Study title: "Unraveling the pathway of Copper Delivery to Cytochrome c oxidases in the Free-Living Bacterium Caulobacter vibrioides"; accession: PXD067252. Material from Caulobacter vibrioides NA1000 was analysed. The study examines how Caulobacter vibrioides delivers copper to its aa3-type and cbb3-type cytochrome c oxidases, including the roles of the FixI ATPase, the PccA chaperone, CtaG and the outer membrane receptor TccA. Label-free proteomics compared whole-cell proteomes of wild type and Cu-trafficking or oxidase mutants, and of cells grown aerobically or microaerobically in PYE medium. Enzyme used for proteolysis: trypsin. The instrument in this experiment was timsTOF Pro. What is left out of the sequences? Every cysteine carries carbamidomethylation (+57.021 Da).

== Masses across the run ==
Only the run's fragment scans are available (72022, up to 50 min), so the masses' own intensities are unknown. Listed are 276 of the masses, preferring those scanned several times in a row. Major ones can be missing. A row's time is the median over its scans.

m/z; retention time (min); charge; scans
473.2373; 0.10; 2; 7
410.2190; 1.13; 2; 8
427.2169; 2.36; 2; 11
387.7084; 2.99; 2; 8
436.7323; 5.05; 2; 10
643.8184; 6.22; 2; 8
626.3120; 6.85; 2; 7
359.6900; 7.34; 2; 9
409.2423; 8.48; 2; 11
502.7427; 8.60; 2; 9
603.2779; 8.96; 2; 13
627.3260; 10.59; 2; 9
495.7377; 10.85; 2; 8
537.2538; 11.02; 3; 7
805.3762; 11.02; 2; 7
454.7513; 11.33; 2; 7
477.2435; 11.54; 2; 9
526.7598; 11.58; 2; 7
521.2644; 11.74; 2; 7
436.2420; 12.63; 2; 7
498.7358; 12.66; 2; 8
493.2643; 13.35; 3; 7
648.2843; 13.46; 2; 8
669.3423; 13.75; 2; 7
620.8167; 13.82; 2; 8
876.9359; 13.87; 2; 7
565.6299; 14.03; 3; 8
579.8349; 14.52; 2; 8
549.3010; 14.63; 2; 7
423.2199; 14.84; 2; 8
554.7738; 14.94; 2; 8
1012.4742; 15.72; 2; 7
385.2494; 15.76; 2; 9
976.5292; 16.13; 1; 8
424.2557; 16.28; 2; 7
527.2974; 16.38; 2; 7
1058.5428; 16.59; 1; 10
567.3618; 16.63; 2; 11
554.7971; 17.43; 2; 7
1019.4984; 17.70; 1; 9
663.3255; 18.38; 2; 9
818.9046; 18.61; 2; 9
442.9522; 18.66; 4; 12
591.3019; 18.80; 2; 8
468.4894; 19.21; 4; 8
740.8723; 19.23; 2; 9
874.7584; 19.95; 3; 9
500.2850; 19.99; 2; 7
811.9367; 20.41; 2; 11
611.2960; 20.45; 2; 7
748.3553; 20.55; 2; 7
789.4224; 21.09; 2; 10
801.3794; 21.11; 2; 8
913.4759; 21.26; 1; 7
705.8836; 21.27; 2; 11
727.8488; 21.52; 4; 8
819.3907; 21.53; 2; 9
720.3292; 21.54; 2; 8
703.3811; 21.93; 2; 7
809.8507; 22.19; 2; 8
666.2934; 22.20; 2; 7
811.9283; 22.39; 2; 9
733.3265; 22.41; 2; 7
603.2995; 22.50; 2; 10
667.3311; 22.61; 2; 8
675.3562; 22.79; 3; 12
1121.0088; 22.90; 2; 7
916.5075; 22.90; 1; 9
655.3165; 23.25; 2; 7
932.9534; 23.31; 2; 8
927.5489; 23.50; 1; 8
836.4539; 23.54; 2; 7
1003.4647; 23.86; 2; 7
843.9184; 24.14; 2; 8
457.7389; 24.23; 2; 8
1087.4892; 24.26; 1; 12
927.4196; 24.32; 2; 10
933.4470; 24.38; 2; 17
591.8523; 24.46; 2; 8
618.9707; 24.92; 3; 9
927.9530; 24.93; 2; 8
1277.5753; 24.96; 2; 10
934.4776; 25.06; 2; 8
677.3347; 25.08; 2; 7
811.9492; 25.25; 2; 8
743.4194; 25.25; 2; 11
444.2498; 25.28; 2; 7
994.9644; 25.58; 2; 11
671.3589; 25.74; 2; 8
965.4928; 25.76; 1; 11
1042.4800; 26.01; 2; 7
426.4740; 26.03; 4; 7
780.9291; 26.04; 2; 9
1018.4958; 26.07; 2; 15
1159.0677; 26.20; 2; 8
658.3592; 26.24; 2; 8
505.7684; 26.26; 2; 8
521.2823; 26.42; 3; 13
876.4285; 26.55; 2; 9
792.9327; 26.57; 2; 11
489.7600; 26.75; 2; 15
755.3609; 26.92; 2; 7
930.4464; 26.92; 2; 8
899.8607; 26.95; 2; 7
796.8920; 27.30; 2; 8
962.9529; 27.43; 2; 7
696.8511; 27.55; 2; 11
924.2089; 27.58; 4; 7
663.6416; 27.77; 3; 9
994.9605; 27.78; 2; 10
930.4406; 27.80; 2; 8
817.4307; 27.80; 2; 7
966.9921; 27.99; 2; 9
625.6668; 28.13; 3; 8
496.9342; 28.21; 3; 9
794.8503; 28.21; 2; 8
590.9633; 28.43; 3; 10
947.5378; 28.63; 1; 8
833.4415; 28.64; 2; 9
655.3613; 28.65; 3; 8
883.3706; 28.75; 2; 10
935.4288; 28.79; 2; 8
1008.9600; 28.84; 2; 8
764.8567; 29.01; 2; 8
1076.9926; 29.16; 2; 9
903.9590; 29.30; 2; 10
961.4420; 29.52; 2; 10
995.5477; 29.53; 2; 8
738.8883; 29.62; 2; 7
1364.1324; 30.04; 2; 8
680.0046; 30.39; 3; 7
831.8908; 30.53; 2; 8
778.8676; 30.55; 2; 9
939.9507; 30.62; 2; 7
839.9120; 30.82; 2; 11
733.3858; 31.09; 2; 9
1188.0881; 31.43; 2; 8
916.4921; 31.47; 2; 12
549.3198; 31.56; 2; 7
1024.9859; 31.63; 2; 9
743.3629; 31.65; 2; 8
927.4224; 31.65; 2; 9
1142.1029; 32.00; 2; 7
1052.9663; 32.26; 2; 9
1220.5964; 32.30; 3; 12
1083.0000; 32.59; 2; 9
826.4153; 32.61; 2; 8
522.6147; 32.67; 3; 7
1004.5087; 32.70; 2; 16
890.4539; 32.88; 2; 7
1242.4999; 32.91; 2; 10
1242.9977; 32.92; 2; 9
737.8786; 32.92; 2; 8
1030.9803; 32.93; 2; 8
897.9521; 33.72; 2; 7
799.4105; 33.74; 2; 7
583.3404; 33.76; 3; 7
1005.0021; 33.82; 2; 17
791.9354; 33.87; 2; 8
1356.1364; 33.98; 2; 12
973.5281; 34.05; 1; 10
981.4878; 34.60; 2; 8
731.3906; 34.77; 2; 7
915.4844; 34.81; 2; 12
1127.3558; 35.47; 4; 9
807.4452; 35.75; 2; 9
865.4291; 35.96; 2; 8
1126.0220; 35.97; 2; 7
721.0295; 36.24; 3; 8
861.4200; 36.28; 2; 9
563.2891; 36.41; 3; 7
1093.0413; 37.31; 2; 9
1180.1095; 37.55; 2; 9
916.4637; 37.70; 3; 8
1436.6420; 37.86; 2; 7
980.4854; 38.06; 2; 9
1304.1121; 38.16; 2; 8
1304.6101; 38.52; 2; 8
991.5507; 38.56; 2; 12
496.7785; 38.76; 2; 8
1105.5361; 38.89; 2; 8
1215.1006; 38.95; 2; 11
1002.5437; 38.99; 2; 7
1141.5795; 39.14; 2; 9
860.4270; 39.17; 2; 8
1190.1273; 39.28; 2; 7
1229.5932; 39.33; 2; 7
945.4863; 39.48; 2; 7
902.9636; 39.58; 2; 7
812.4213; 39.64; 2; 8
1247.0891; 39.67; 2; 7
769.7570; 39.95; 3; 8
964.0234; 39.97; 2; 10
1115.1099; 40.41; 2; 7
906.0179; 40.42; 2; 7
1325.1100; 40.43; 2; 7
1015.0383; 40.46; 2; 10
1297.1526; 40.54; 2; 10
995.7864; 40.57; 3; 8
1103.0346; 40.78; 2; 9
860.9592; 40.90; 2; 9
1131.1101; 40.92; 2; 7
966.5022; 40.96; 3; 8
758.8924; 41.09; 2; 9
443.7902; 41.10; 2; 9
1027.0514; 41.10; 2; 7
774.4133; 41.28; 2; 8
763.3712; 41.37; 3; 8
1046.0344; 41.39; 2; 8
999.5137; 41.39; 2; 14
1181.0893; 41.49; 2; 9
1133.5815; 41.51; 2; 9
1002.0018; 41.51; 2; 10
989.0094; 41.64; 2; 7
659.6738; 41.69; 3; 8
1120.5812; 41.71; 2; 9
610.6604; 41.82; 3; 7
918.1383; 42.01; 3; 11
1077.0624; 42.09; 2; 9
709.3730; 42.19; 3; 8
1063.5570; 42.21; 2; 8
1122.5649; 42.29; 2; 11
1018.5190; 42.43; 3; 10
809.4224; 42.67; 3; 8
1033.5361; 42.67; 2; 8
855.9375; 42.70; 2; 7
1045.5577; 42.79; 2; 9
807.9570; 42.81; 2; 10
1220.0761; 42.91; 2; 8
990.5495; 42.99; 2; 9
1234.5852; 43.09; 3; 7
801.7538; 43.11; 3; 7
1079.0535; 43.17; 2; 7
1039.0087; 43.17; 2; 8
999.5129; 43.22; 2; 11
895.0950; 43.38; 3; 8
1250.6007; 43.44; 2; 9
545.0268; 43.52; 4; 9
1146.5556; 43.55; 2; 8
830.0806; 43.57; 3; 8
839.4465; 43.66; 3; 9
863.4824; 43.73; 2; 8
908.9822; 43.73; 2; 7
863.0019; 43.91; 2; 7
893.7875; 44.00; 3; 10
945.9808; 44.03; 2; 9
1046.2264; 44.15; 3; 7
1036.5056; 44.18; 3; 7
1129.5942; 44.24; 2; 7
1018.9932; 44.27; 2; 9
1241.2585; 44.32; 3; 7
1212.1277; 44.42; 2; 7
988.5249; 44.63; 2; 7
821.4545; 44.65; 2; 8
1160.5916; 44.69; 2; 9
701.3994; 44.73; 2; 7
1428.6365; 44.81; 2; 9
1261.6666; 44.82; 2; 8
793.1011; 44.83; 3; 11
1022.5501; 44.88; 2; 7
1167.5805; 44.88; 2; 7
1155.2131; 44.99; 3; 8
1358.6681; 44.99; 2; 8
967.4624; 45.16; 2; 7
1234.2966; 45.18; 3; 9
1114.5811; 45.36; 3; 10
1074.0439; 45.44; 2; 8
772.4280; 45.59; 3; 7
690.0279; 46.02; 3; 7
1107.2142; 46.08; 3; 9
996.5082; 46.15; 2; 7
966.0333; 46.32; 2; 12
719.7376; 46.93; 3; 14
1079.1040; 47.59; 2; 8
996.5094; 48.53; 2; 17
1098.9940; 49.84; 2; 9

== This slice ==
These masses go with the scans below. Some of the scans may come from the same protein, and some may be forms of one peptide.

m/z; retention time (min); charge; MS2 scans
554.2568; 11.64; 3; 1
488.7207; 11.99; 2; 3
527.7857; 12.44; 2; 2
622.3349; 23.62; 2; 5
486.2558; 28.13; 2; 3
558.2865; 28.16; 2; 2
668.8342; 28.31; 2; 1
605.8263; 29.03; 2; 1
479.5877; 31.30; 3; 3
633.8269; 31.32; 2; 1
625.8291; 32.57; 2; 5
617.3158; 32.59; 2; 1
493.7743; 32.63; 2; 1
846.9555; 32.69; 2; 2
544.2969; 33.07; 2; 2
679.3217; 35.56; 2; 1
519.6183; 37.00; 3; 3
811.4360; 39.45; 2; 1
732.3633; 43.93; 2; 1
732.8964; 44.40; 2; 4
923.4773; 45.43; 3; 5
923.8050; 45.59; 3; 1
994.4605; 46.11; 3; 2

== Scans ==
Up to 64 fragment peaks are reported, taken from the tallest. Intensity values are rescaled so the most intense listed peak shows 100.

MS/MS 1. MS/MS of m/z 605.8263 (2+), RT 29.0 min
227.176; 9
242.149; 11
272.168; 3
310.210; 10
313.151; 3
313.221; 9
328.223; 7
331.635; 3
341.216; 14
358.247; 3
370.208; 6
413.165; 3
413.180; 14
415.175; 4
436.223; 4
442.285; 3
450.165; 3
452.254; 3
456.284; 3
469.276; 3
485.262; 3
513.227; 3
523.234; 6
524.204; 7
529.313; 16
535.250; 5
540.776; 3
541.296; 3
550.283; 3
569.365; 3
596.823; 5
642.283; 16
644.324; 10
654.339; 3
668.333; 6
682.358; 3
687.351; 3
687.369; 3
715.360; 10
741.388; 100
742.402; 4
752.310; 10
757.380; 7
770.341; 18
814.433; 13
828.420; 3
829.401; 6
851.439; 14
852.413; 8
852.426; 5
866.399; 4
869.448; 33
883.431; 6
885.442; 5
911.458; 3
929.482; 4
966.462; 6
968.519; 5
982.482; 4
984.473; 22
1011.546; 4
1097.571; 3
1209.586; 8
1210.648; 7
Sequence: LLTLQTQGAEH
Certainty: very strong, 99%
Source protein: HerA helicase-related ATPase (CCNA_00088, A0A0H3C2P9)
Labelled peaks:
b2 227.176
b3-H2O 310.210
b3 328.223
y4 413.180
internal-LTLQ 456.284
y5-H2O 523.234
y5-NH3 524.204
y10-NH3 2+ 540.776
b5 569.365
precursor-H2O 2+ 596.823
y6 642.283
y7 770.341
y8-NH3 866.399
y8 883.431
y9-H2O 966.462
y9 984.473
y10 1097.571
precursor 1210.648

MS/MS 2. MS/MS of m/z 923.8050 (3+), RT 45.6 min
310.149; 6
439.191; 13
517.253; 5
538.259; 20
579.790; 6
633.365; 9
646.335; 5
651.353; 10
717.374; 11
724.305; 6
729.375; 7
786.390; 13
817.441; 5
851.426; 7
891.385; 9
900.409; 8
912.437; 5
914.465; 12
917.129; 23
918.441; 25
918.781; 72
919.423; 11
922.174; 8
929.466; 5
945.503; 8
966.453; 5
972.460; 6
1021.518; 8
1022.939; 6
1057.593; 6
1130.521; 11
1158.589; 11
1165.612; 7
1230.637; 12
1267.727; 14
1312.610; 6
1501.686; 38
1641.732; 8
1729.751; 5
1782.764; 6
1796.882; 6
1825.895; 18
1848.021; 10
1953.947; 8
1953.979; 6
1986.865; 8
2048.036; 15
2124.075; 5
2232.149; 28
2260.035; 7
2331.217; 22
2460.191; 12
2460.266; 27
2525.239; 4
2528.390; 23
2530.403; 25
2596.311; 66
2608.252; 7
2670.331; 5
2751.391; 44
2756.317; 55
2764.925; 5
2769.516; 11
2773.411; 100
Sequence: TAHEVLAELGHNN(+0.98)DPLLQVAQELEK
Certainty: weak, 50%
Close rivals: TAHEVLAELGHN(+0.98)NDPLLQVAQELEK (weak, 45%)
Source protein: Citrate synthase (CCNA_01983, A0A0H3C985)
Labelled peaks, taking the likeliest candidate:
b3 310.149
b4 439.191
b5 538.259
b11 2+ 579.790
y5 646.335
b6 651.353
y6 717.374
b8 851.426
b10 1021.518
y9 1057.593
b11 1158.589
y22 2+ 1230.637
y11 1267.727
b17 1825.895
b18 1953.979
y18 2048.036
b20 2124.075
y20 2232.149
y21 2331.217
y22 2460.266

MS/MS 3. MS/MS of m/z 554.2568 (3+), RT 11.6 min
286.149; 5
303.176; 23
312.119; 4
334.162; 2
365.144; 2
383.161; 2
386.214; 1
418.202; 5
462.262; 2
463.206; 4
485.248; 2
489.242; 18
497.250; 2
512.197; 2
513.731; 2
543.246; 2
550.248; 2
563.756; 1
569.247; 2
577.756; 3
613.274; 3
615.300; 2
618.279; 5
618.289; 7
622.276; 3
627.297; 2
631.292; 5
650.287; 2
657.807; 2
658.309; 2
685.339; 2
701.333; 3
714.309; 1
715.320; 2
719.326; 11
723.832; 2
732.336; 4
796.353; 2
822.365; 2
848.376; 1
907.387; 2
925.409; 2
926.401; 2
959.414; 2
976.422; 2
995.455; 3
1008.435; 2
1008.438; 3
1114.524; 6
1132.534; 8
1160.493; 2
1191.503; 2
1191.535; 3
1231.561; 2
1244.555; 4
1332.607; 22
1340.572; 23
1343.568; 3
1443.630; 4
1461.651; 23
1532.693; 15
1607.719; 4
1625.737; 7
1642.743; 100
Sequence: QAEAERQETEADQR
Certainty: very strong, 99%
Source protein: HerA helicase-related ATPase (CCNA_00088, A0A0H3C2P9)
Labelled peaks:
y2-NH3 286.149
y2 303.176
b3-NH3 312.119
b6-H2O 2+ 334.162
b4-NH3 383.161
y3 418.202
b8-NH3 2+ 463.206
internal-AERQ 485.248
y4 489.242
b5-NH3 512.197
b9-NH3 2+ 513.731
b10-H2O 2+ 577.756
b11-H2O 2+ 613.274
y5 618.289
b11 2+ 622.276
y10 2+ 631.292
y11-H2O 2+ 657.807
y11-NH3 2+ 658.309
b6 685.339
y6-H2O 701.333
y6 719.326
b7-NH3 796.353
y7 848.376
b8-NH3 925.409
y8-NH3 959.414
y8 976.422
y9-H2O 1114.524
y9 1132.534
y10-NH3 1244.555
y11 1332.607
b12-H2O 1340.572
y12-H2O 1443.630
y12 1461.651
y13 1532.693

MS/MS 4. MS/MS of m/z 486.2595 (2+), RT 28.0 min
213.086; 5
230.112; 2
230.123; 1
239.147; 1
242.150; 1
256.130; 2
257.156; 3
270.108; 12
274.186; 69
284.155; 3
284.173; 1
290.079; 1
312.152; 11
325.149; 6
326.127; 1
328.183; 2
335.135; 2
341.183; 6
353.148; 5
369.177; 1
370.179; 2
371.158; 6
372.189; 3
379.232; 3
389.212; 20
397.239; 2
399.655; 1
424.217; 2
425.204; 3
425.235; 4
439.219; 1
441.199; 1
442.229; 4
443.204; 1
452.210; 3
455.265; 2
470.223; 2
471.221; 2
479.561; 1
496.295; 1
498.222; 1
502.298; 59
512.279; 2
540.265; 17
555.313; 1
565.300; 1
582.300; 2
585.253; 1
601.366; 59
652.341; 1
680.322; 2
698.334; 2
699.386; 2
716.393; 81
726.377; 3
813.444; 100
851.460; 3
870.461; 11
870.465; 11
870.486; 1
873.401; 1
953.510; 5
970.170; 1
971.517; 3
Sequence: TGPDVIDVR
Certainty: very strong, 99%
Source protein: Citrate synthase (CCNA_01983, A0A0H3C985)
Labelled peaks:
internal-PD 213.086
b3 256.130
internal-GPD 270.108
y2 274.186
internal-PDV 312.152
internal-DVI 328.183
b4-H2O 353.148
internal-GPDV 369.177
b4 371.158
y3-NH3 372.189
y3 389.212
internal-PDVI 425.235
a5 442.229
b5-H2O 452.210
b5 470.223
y4 502.298
internal-PDVID 540.265
b6-H2O 565.300
y5 601.366
b7-H2O 680.322
b7 698.334
y6 716.393
y7 813.444
y8 870.465
precursor 971.517

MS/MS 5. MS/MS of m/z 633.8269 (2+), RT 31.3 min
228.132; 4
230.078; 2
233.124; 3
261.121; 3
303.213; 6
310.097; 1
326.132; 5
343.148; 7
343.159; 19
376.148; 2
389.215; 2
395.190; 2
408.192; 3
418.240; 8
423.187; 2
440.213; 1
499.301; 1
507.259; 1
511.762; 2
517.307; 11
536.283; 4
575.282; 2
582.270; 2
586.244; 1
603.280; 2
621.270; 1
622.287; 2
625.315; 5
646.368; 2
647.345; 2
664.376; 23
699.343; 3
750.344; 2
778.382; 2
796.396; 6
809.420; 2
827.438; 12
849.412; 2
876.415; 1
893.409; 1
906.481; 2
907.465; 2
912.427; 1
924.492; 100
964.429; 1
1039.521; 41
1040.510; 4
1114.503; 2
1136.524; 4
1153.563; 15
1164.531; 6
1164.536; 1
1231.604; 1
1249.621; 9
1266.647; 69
Sequence: LNDPYFVDRK
Certainty: very strong, 99%
Source protein: Citrate synthase (CCNA_01983, A0A0H3C985)
Labelled peaks:
b2 228.132
internal-ND 230.078
internal-PY 261.121
y2 303.213
b3-NH3 326.132
b3 343.159
internal-DPY 376.148
internal-PYF 408.192
y3 418.240
b4-NH3 423.187
b4 440.213
y4-H2O 499.301
internal-PYFV 507.259
y4 517.307
a5 575.282
b5-NH3 586.244
b5 603.280
internal-PYFVD 622.287
precursor-NH3 2+ 625.315
y5-H2O 646.368
y5-NH3 647.345
y5 664.376
b6 750.344
internal-PYFVDR 778.382
y6 827.438
b7 849.412
y7-H2O 906.481
y7-NH3 907.465
y7 924.492
y8 1039.521
y9 1153.563
precursor 1266.647

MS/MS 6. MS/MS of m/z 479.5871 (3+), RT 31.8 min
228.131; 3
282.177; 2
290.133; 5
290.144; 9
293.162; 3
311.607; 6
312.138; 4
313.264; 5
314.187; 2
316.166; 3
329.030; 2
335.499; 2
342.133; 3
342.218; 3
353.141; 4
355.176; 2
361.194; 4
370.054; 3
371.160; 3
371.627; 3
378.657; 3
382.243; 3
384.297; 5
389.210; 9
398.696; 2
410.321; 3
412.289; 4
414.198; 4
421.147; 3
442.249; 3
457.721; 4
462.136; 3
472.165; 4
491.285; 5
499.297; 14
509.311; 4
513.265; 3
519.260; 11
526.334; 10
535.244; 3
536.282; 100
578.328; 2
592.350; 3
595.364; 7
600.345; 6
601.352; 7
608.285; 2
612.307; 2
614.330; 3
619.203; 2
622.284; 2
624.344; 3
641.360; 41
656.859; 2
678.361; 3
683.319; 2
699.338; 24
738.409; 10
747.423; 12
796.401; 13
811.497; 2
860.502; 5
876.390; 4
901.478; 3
Sequence: KVALNDPYFVDR
Certainty: very strong, 99%
Source protein: Citrate synthase (CCNA_01983, A0A0H3C985)
Labelled peaks:
internal-LN 228.131
b3-NH3 282.177
y2 290.144
b7-NH3 2+ 361.194
a4 384.297
y3 389.210
y6 2+ 398.696
b4 412.289
internal-ALND 414.198
b5-NH3 509.311
y4-NH3 519.260
b5 526.334
y4 536.282
internal-PYFVD 622.284
b6-NH3 624.344
b6 641.360
y5 699.338
b7 738.409
y6 796.401
b8 901.478

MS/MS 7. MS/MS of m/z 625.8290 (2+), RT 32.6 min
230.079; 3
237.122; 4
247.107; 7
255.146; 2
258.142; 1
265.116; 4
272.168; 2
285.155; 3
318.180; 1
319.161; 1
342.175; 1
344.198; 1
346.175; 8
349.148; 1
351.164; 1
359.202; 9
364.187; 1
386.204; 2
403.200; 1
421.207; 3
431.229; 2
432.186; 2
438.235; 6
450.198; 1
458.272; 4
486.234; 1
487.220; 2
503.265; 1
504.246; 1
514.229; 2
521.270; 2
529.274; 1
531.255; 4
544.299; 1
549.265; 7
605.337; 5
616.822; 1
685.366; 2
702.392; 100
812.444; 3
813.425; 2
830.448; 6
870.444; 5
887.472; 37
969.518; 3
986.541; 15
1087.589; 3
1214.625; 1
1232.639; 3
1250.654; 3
Sequence: YTVGQPFVSPR
Certainty: very strong, 99%
Source protein: Citrate synthase (CCNA_01983, A0A0H3C985)
Labelled peaks:
a2 237.122
b2-H2O 247.107
y2-NH3 255.146
b2 265.116
y2 272.168
internal-VGQ 285.155
y3-NH3 342.175
internal-PFV 344.198
b3-H2O 346.175
y3 359.202
b3 364.187
internal-TVGQ 386.204
b4-H2O 403.200
b4 421.207
internal-PFVS 431.229
y4 458.272
a5 521.270
b5-H2O 531.255
y10 2+ 544.299
b5 549.265
y5 605.337
precursor-H2O 2+ 616.822
y6-NH3 685.366
y6 702.392
y7-H2O 812.444
y7-NH3 813.425
y7 830.448
y8-NH3 870.444
y8 887.472
y9-NH3 969.518
y9 986.541
y10 1087.589
precursor 1250.654

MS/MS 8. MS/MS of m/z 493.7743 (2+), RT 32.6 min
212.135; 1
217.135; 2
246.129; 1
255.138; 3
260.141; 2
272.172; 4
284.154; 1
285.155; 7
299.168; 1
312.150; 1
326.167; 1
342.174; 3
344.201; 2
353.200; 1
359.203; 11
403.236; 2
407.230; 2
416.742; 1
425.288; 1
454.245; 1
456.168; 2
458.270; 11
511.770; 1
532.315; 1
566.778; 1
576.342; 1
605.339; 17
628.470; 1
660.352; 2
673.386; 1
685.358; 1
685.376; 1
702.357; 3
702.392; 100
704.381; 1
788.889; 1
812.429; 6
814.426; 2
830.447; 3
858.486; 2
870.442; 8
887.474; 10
Relative to scan 7, the neutral mass is about 264.11 Da lighter. Shared peaks include scan 7's y2, y3, y4, y5, y6, y7 and y8. Shifted by that mass: scan 7's b5 to 285.155 (b3 here).
Sequence: VGQPFVSPR
Certainty: very strong, 99%
Source protein: Citrate synthase (CCNA_01983, A0A0H3C985)
Labelled peaks:
y2 272.172
b3 285.155
y3-NH3 342.174
y3 359.203
y4 458.270
y5 605.339
y6 702.392
b8 812.429
y7 830.447
y8-NH3 870.442
y8 887.474

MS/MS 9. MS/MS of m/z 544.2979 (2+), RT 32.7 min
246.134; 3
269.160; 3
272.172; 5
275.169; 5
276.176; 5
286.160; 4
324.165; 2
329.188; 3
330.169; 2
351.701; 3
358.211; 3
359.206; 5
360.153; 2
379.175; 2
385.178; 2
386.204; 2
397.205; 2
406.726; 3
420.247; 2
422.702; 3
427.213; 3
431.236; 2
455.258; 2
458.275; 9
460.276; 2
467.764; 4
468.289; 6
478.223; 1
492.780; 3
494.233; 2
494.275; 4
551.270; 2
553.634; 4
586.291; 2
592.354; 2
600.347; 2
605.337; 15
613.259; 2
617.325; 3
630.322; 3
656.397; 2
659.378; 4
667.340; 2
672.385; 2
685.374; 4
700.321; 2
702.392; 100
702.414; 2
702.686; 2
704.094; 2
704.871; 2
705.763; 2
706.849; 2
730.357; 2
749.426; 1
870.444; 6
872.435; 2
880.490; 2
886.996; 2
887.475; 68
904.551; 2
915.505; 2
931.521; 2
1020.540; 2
Against scan 8, this peptide measures about 101.05 Da heavier. The peaks in common include that scan's y2, y3, y4, y5, y6 and y8. Shifted by that mass: scan 8's b3 to 386.204 (b4 here).
Sequence: TVGQPFVSPR
Certainty: very strong, 99%
Source protein: Citrate synthase (CCNA_01983, A0A0H3C985)
Labelled peaks:
y2 272.172
y6 2+ 351.701
a4 358.211
y3 359.206
b4 386.204
y7-H2O 2+ 406.726
y4 458.275
y5 605.337
b6 630.322
y6-NH3 685.374
y6 702.392
y8-NH3 870.444
y8 887.475

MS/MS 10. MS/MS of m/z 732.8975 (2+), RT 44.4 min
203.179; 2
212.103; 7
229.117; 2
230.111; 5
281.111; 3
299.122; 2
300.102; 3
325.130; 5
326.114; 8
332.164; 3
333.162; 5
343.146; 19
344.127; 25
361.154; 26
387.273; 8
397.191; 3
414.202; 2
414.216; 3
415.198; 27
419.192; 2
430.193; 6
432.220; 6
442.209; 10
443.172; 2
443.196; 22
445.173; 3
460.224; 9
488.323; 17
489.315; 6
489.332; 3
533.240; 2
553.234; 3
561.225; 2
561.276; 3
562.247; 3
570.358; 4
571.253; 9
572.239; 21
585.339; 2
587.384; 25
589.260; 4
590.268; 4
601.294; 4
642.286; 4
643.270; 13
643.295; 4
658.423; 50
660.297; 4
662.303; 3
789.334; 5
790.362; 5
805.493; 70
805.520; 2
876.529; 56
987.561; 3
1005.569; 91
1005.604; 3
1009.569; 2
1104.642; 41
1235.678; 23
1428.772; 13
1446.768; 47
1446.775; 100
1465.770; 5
Sequence: QTMVEAFAVTLVR
Certainty: very strong, 99%
Source protein: HerA helicase-related ATPase (CCNA_00088, A0A0H3C2P9)
Labelled peaks:
b2-H2O 212.103
internal-VE 229.117
b2 230.111
internal-TMV 332.164
a3 333.162
b3-H2O 343.146
b3-NH3 344.127
b3 361.154
y3 387.273
internal-EAFA 419.192
b4-H2O 442.209
b4-NH3 443.196
b4 460.224
y4 488.323
y5-NH3 570.358
b5-H2O 571.253
b5-NH3 572.239
y5 587.384
b5 589.260
b6-H2O 642.286
b6-NH3 643.270
y6 658.423
b6 660.297
y7 805.493
y8 876.529
y9-H2O 987.561
y9 1005.569
y10 1104.642
y11 1235.678

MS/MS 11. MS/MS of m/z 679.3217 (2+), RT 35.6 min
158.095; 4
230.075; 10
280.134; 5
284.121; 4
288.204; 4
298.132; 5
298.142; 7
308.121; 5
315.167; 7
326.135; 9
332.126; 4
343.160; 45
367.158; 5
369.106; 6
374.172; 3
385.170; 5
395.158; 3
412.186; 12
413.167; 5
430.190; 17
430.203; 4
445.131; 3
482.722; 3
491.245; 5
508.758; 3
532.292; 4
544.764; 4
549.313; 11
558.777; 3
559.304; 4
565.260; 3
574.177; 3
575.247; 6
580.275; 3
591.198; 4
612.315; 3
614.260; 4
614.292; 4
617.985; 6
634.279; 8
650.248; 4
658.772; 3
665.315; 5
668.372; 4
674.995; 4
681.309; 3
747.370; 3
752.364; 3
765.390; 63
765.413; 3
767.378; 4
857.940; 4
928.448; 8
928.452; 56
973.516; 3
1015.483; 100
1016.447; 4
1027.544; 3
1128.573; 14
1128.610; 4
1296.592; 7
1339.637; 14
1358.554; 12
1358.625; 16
Sequence: NDLSYSENFLR
Certainty: very strong, 99%
Source protein: Citrate synthase (CCNA_01983, A0A0H3C985)
Labelled peaks:
y1-NH3 158.095
b2 230.075
y2 288.204
a3 315.167
b3-NH3 326.135
b3 343.160
b4-H2O 412.186
b4-NH3 413.167
b4 430.190
y4-NH3 532.292
y4 549.313
b5-H2O 575.247
y6-H2O 747.370
y6 765.390
y7 928.452
y8 1015.483
y9 1128.573

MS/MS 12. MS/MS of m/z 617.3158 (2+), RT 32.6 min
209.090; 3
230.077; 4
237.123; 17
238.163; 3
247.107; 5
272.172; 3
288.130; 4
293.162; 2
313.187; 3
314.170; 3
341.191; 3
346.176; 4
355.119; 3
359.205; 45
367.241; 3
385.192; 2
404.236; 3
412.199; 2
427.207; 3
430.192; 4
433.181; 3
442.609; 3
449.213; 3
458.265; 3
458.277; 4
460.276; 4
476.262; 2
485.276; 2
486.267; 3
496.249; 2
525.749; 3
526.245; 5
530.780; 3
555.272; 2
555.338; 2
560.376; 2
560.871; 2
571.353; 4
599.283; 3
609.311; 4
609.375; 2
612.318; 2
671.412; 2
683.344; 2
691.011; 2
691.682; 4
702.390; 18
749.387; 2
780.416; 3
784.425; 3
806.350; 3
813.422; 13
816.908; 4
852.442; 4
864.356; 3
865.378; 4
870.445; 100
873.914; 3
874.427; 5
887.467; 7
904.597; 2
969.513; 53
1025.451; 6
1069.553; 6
Relative to scan 7, the neutral mass is about 17.03 Da lighter. Recurring here: scan 7's y2, y3, y4 and y6. Shifted by that mass: that scan's y7 to 813.422, y8 to 870.445, y9 to 969.513.
Sequence: YTVGQ(-17.03)PFVSPR
Certainty: moderate, 75%
Source protein: Citrate synthase (CCNA_01983, A0A0H3C985), if the peptide is right
Labelled peaks:
internal-Q(-17.03)P 209.090
a2 237.123
b2-H2O 247.107
y2 272.172
y3-H2O 341.191
b3-H2O 346.176
y3 359.205
y8-NH3 2+ 427.207
y4 458.277
y9-H2O 2+ 476.262
y6 702.390
y7 813.422
y8-H2O 852.442
y8 870.445
y9 969.513

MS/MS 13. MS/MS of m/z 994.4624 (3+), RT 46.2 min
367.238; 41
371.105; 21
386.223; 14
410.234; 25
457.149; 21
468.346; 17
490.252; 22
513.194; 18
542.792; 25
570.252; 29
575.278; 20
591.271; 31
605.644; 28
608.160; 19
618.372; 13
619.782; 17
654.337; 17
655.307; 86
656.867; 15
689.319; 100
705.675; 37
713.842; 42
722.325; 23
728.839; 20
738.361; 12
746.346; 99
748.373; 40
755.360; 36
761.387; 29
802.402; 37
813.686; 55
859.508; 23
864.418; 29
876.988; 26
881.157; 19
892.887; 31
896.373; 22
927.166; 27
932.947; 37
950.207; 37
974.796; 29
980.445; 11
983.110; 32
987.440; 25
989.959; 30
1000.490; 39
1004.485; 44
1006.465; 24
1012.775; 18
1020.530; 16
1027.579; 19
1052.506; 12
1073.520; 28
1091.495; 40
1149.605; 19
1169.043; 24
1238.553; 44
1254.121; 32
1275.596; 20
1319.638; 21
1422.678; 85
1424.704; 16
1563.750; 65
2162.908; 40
Sequence: DAHPMAVMTGAVGALSAFYSDSINVDDAR
Certainty: strong, 90%
Source protein: Citrate synthase (CCNA_01983, A0A0H3C985)
Labelled peaks:
internal-FYSD 513.194
y5 575.278
b12 2+ 591.271
b13 2+ 619.782
b14 2+ 655.307
y6 689.319
b7 722.325
b16-H2O 2+ 746.346
b16 2+ 755.360
y7 802.402
b18 2+ 864.418
b20-H2O 2+ 980.445
y9-NH3 987.440
y10 1091.495
b13 1238.553
b15 1422.678

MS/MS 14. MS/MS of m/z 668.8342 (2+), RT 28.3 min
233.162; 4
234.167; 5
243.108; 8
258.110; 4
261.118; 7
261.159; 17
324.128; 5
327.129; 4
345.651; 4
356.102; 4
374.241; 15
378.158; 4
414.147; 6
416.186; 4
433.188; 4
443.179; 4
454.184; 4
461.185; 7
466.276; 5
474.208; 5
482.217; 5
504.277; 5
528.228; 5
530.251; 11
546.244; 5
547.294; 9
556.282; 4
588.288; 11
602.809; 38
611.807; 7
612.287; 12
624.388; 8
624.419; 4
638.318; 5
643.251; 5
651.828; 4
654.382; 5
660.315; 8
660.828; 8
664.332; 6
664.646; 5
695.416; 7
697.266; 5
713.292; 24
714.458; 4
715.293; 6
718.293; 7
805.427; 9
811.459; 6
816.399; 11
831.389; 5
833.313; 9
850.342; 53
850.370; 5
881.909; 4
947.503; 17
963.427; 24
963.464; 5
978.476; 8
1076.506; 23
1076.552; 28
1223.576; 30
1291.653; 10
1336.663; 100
Sequence: IFILHADHEQN
Certainty: very strong, 99%
Source protein: Citrate synthase (CCNA_01983, A0A0H3C985)
Labelled peaks:
a2 233.162
y2-H2O 243.108
internal-EQ 258.110
y2 261.118
b2 261.159
internal-HAD 324.128
b3 374.241
internal-HADH 461.185
y8 2+ 482.217
y9-NH3 2+ 530.251
b10 2+ 602.809
y10 2+ 612.287
b5 624.388
precursor-NH3 2+ 660.315
b6 695.416
y6 713.292
y7-NH3 833.313
y7 850.342
b8 947.503
y8 963.427
y9 1076.506
b9 1076.552
y10 1223.576
precursor 1336.663

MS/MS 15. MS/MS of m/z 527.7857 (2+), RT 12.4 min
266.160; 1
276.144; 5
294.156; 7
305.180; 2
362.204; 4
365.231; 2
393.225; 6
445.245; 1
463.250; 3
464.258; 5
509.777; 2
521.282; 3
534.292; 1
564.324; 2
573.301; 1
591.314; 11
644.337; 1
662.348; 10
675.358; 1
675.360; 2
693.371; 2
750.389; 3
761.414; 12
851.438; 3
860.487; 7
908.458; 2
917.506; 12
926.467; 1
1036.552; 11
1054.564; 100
Sequence: HGVVAGATGTGK
Certainty: very strong, 99%
Source protein: HerA helicase-related ATPase (CCNA_00088, A0A0H3C2P9)
Labelled peaks:
a3 266.160
b3-H2O 276.144
b3 294.156
y3 305.180
y4 362.204
a4 365.231
b4 393.225
y5-H2O 445.245
y5 463.250
b5 464.258
b6 521.282
y6 534.292
y7-H2O 573.301
y7 591.314
y8-H2O 644.337
y8 662.348
b8-H2O 675.358
b8 693.371
b9 750.389
y9 761.414
b10 851.438
y10 860.487
b11 908.458
y11 917.506
precursor 1054.564

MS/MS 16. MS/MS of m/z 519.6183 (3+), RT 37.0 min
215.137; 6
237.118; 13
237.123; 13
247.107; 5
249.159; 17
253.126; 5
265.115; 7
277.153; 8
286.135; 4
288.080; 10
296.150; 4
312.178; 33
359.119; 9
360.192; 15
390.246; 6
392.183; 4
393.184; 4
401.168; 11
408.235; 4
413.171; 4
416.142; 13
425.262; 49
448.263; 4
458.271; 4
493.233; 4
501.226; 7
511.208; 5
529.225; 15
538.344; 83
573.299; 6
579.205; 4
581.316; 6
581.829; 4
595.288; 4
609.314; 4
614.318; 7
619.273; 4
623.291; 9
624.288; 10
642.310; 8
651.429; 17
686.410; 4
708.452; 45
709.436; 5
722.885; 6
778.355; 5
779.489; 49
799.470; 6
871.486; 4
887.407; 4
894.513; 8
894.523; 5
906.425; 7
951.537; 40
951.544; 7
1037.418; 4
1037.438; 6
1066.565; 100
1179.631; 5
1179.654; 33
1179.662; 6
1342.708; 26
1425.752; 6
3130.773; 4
Sequence: ITYIDGDAGILLHR
Certainty: very strong, 99%
Source protein: Citrate synthase (CCNA_01983, A0A0H3C985)
Labelled peaks:
b2 215.137
internal-YI-CO 249.159
internal-YI 277.153
internal-DGD 288.080
y2 312.178
internal-DGDA 359.119
b3-H2O 360.192
y7 2+ 390.246
internal-YID 392.183
internal-IDGD 401.168
y3-NH3 408.235
y3 425.262
internal-TYID 493.233
y4 538.344
y11-H2O 2+ 581.316
y5 651.429
y6 708.452
b7 778.355
y7 779.489
y8 894.513
b9 906.425
y9 951.537
y10 1066.565
y11 1179.654
y12 1342.708
y13-H2O 1425.752

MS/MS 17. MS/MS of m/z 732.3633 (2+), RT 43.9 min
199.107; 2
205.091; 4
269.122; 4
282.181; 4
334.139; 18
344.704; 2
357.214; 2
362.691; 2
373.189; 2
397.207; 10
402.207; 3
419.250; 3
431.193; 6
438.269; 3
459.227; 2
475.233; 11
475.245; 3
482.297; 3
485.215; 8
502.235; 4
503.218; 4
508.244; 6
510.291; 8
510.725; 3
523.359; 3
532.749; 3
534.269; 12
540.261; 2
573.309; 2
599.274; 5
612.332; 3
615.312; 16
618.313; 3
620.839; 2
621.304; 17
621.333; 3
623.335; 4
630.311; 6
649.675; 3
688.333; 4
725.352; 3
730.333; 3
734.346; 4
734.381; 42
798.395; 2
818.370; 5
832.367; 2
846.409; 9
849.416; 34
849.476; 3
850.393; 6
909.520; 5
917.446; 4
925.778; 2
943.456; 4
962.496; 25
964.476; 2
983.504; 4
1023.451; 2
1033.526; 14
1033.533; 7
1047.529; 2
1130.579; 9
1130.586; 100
Sequence: FGEPALDLSDIMR
Certainty: strong, 85%
Close rivals: FGEPALDLSDLMR (very weak, 15%)
Source protein: HerA helicase-related ATPase (CCNA_00088, A0A0H3C2P9)
Labelled peaks, taking the likeliest candidate:
internal-PAL 282.181
b3 334.139
internal-PALD 397.207
y3 419.250
b4 431.193
b5 502.235
internal-PALDL 510.291
y4 534.269
b6 615.312
y5 621.304
y11 2+ 630.311
b7 730.333
y6 734.381
y7 849.416
y8 962.496
y9 1033.533
y10 1130.586

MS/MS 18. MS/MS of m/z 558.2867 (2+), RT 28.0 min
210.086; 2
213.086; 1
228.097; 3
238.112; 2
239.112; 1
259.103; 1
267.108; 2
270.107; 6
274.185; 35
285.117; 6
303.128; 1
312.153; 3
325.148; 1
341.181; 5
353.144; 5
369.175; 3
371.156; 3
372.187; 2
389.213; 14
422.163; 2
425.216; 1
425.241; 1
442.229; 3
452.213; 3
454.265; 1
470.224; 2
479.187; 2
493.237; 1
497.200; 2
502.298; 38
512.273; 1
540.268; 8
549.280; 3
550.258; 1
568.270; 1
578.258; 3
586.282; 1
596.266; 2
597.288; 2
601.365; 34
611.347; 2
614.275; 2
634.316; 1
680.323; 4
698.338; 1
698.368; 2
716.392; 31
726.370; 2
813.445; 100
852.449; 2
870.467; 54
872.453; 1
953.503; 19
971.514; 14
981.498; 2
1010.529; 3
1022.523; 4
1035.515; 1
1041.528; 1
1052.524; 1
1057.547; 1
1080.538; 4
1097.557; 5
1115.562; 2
Compared with scan 4, the neutral mass is about 144.05 Da heavier. The peaks in common include scan 4's y2, y3, y4, y5, y6, y7 and y8. Moved by the same mass: scan 4's b5 to 614.275 (b7 here).
Sequence: GSTGPDVIDVR
Certainty: very strong, 99%
Source protein: Citrate synthase (CCNA_01983, A0A0H3C985)
Labelled peaks:
internal-PD 213.086
b3-H2O 228.097
internal-GPD 270.107
y2 274.185
b4-H2O 285.117
b4 303.128
internal-PDV 312.153
internal-GPDV 369.175
internal-TGPD 371.156
y3-NH3 372.187
y3 389.213
internal-PDVI 425.241
b6-H2O 497.200
y4 502.298
internal-PDVID 540.268
precursor-H2O 2+ 549.280
a7 586.282
b7-H2O 596.266
y5 601.365
b7 614.275
y6 716.392
y7 813.445
y8-H2O 852.449
y8 870.467
y9-H2O 953.503
y9 971.514
precursor 1115.562

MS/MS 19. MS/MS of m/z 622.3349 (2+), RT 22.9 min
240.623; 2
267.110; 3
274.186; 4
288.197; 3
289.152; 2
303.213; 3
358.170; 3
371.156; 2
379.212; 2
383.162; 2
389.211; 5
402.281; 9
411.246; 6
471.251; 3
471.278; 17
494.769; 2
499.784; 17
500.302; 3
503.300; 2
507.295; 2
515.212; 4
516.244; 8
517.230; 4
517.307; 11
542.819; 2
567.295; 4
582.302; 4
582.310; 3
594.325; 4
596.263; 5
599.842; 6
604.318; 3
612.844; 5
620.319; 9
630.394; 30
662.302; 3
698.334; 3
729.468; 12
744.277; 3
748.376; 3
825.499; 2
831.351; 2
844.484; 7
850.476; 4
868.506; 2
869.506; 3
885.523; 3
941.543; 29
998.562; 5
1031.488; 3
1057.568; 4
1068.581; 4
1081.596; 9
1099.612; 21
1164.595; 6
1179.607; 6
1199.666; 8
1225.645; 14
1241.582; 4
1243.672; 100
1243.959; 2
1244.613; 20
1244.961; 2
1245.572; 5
Relative to scan 18, the neutral mass is about 128.10 Da heavier. Moved by the same mass: scan 18's y2 to 402.281 (y3 here), y3 to 517.307 (y4 here), y4 to 630.394 (y5 here), y5 to 729.468 (y6 here), y6 to 844.484 (y7 here).
Sequence: GSTGPDVIDVRK
Certainty: very strong, 99%
Source protein: Citrate synthase (CCNA_01983, A0A0H3C985)
Labelled peaks:
y2 303.213
internal-TGPD 371.156
y3 402.281
y8 2+ 471.278
y9 2+ 499.784
b6 515.212
y4 517.307
b7-H2O 596.263
y5 630.394
y6 729.468
y7 844.484
y8 941.543
y9 998.562
y10-H2O 1081.596
y10 1099.612
precursor 1243.672

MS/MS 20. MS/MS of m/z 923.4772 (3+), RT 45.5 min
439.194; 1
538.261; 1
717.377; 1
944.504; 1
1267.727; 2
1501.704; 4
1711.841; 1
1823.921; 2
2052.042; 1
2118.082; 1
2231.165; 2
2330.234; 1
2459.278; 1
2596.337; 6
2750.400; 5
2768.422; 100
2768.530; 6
Sequence: TAHEVLAELGHNNDPLLQVAQELEK
Certainty: strong, 90%
Source protein: Citrate synthase (CCNA_01983, A0A0H3C985)
Labelled peaks:
b4 439.194
b5 538.261
y6 717.377
y8 944.504
y11 1267.727
b14 1501.704
b16 1711.841
b19 2052.042
y19 2118.082
y20 2231.165
y21 2330.234
y22 2459.278
y23 2596.337
precursor 2768.422

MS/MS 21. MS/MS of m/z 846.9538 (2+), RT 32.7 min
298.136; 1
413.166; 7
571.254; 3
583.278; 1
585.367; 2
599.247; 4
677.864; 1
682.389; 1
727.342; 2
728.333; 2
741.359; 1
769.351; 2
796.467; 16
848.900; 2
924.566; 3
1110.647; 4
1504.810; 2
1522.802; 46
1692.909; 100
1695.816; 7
Sequence: AVPAEDWKPNPVLTR
Certainty: strong, 90%
Source protein: Citrate synthase (CCNA_01983, A0A0H3C985)
Labelled peaks:
internal-PAED 413.166
b6 583.278
y5 585.367
internal-PAEDW 599.247
y11 2+ 677.864
y6-NH3 682.389
internal-PAEDWK 727.342
a7 741.359
b7 769.351
y7 796.467
y8 924.566
y9 1110.647
y13-H2O 1504.810
y13 1522.802
precursor 1692.909

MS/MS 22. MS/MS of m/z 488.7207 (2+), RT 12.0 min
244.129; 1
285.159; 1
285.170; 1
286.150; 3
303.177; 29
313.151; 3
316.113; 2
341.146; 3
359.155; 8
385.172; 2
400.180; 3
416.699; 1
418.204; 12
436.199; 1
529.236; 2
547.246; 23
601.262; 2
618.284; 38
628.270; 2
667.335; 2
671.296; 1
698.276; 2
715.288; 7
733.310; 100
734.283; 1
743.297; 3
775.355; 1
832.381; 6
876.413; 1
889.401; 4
Sequence: QETAEDQR
Certainty: very weak, 30%
Close rivals: QETEADQR (very weak, 20%)
Labelled peaks, taking the likeliest candidate:
y2-NH3 286.150
y2 303.177
internal-AED 316.113
b3-H2O 341.146
b3 359.155
y3 418.204
y4-H2O 529.236
y4 547.246
y5-NH3 601.262
y5 618.284

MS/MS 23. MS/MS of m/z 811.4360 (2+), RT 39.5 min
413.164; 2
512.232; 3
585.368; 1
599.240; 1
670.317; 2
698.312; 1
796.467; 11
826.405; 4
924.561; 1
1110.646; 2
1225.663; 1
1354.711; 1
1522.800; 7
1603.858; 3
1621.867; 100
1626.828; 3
Relative to scan 21, the neutral mass is about 71.04 Da lighter. Recurring here: scan 21's y5, y7, y8, y9 and y13. Moved by the same mass: that scan's b6 to 512.232 (b5 here), b7 to 698.312 (b6 here).
Sequence: VPAEDWKPNPVLTR
Certainty: very strong, 99%
Source protein: Citrate synthase (CCNA_01983, A0A0H3C985)
Labelled peaks:
internal-PAED 413.164
b5 512.232
y5 585.368
internal-PAEDW 599.240
a6 670.317
b6 698.312
y7 796.467
b7 826.405
y8 924.561
y9 1110.646
y10 1225.663
y11 1354.711
y13 1522.800
precursor 1621.867

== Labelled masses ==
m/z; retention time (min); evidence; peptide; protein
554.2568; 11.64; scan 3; QAEAERQETEADQR; HerA helicase-related ATPase (A0A0H3C2P9)
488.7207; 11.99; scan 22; QETAEDQR (only a guess); -
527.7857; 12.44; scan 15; HGVVAGATGTGK; HerA helicase-related ATPase (A0A0H3C2P9)
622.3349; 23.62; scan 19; GSTGPDVIDVRK; Citrate synthase (A0A0H3C985)
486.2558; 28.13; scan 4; TGPDVIDVR; Citrate synthase (A0A0H3C985)
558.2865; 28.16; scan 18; GSTGPDVIDVR; Citrate synthase (A0A0H3C985)
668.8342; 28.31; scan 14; IFILHADHEQN; Citrate synthase (A0A0H3C985)
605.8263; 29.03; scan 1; LLTLQTQGAEH; HerA helicase-related ATPase (A0A0H3C2P9)
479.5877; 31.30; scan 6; KVALNDPYFVDR; Citrate synthase (A0A0H3C985)
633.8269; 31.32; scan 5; LNDPYFVDRK; Citrate synthase (A0A0H3C985)
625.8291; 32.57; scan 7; YTVGQPFVSPR; Citrate synthase (A0A0H3C985)
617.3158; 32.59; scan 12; YTVGQ(-17.03)PFVSPR (uncertain); Citrate synthase (A0A0H3C985), if the peptide is right
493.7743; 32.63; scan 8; VGQPFVSPR; Citrate synthase (A0A0H3C985)
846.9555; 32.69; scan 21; AVPAEDWKPNPVLTR; Citrate synthase (A0A0H3C985)
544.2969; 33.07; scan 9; TVGQPFVSPR; Citrate synthase (A0A0H3C985)
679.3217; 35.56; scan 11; NDLSYSENFLR; Citrate synthase (A0A0H3C985)
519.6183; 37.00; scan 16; ITYIDGDAGILLHR; Citrate synthase (A0A0H3C985)
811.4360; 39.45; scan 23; VPAEDWKPNPVLTR; Citrate synthase (A0A0H3C985)
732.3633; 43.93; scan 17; FGEPALDLSDIMR; HerA helicase-related ATPase (A0A0H3C2P9)
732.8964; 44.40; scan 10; QTMVEAFAVTLVR; HerA helicase-related ATPase (A0A0H3C2P9)
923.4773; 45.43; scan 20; TAHEVLAELGHNNDPLLQVAQELEK; Citrate synthase (A0A0H3C985)
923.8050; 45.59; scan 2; TAHEVLAELGHNN(+0.98)DPLLQVAQELEK (site uncertain); Citrate synthase (A0A0H3C985)
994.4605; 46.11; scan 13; DAHPMAVMTGAVGALSAFYSDSINVDDAR; Citrate synthase (A0A0H3C985)

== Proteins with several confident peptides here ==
- Scans 1, 3, 10, 15 and 17: 5 peptides of HerA helicase-related ATPase (CCNA_00088, A0A0H3C2P9). These scans cover residues 29-40, 190-200, 202-214, 434-447 and 474-486 of its 514 residues.
- Scans 2, 4, 5, 6, 7, 8, 9, 11, 13, 14, 16, 18, 19, 20, 21 and 23: 15 peptides of Citrate synthase (CCNA_01983, A0A0H3C985). These scans cover residues 21-32, 56-69, 127-155, 178-199, 203-217, 222-232 and 319-355 of its 426 residues. Scan 12 may belong here too.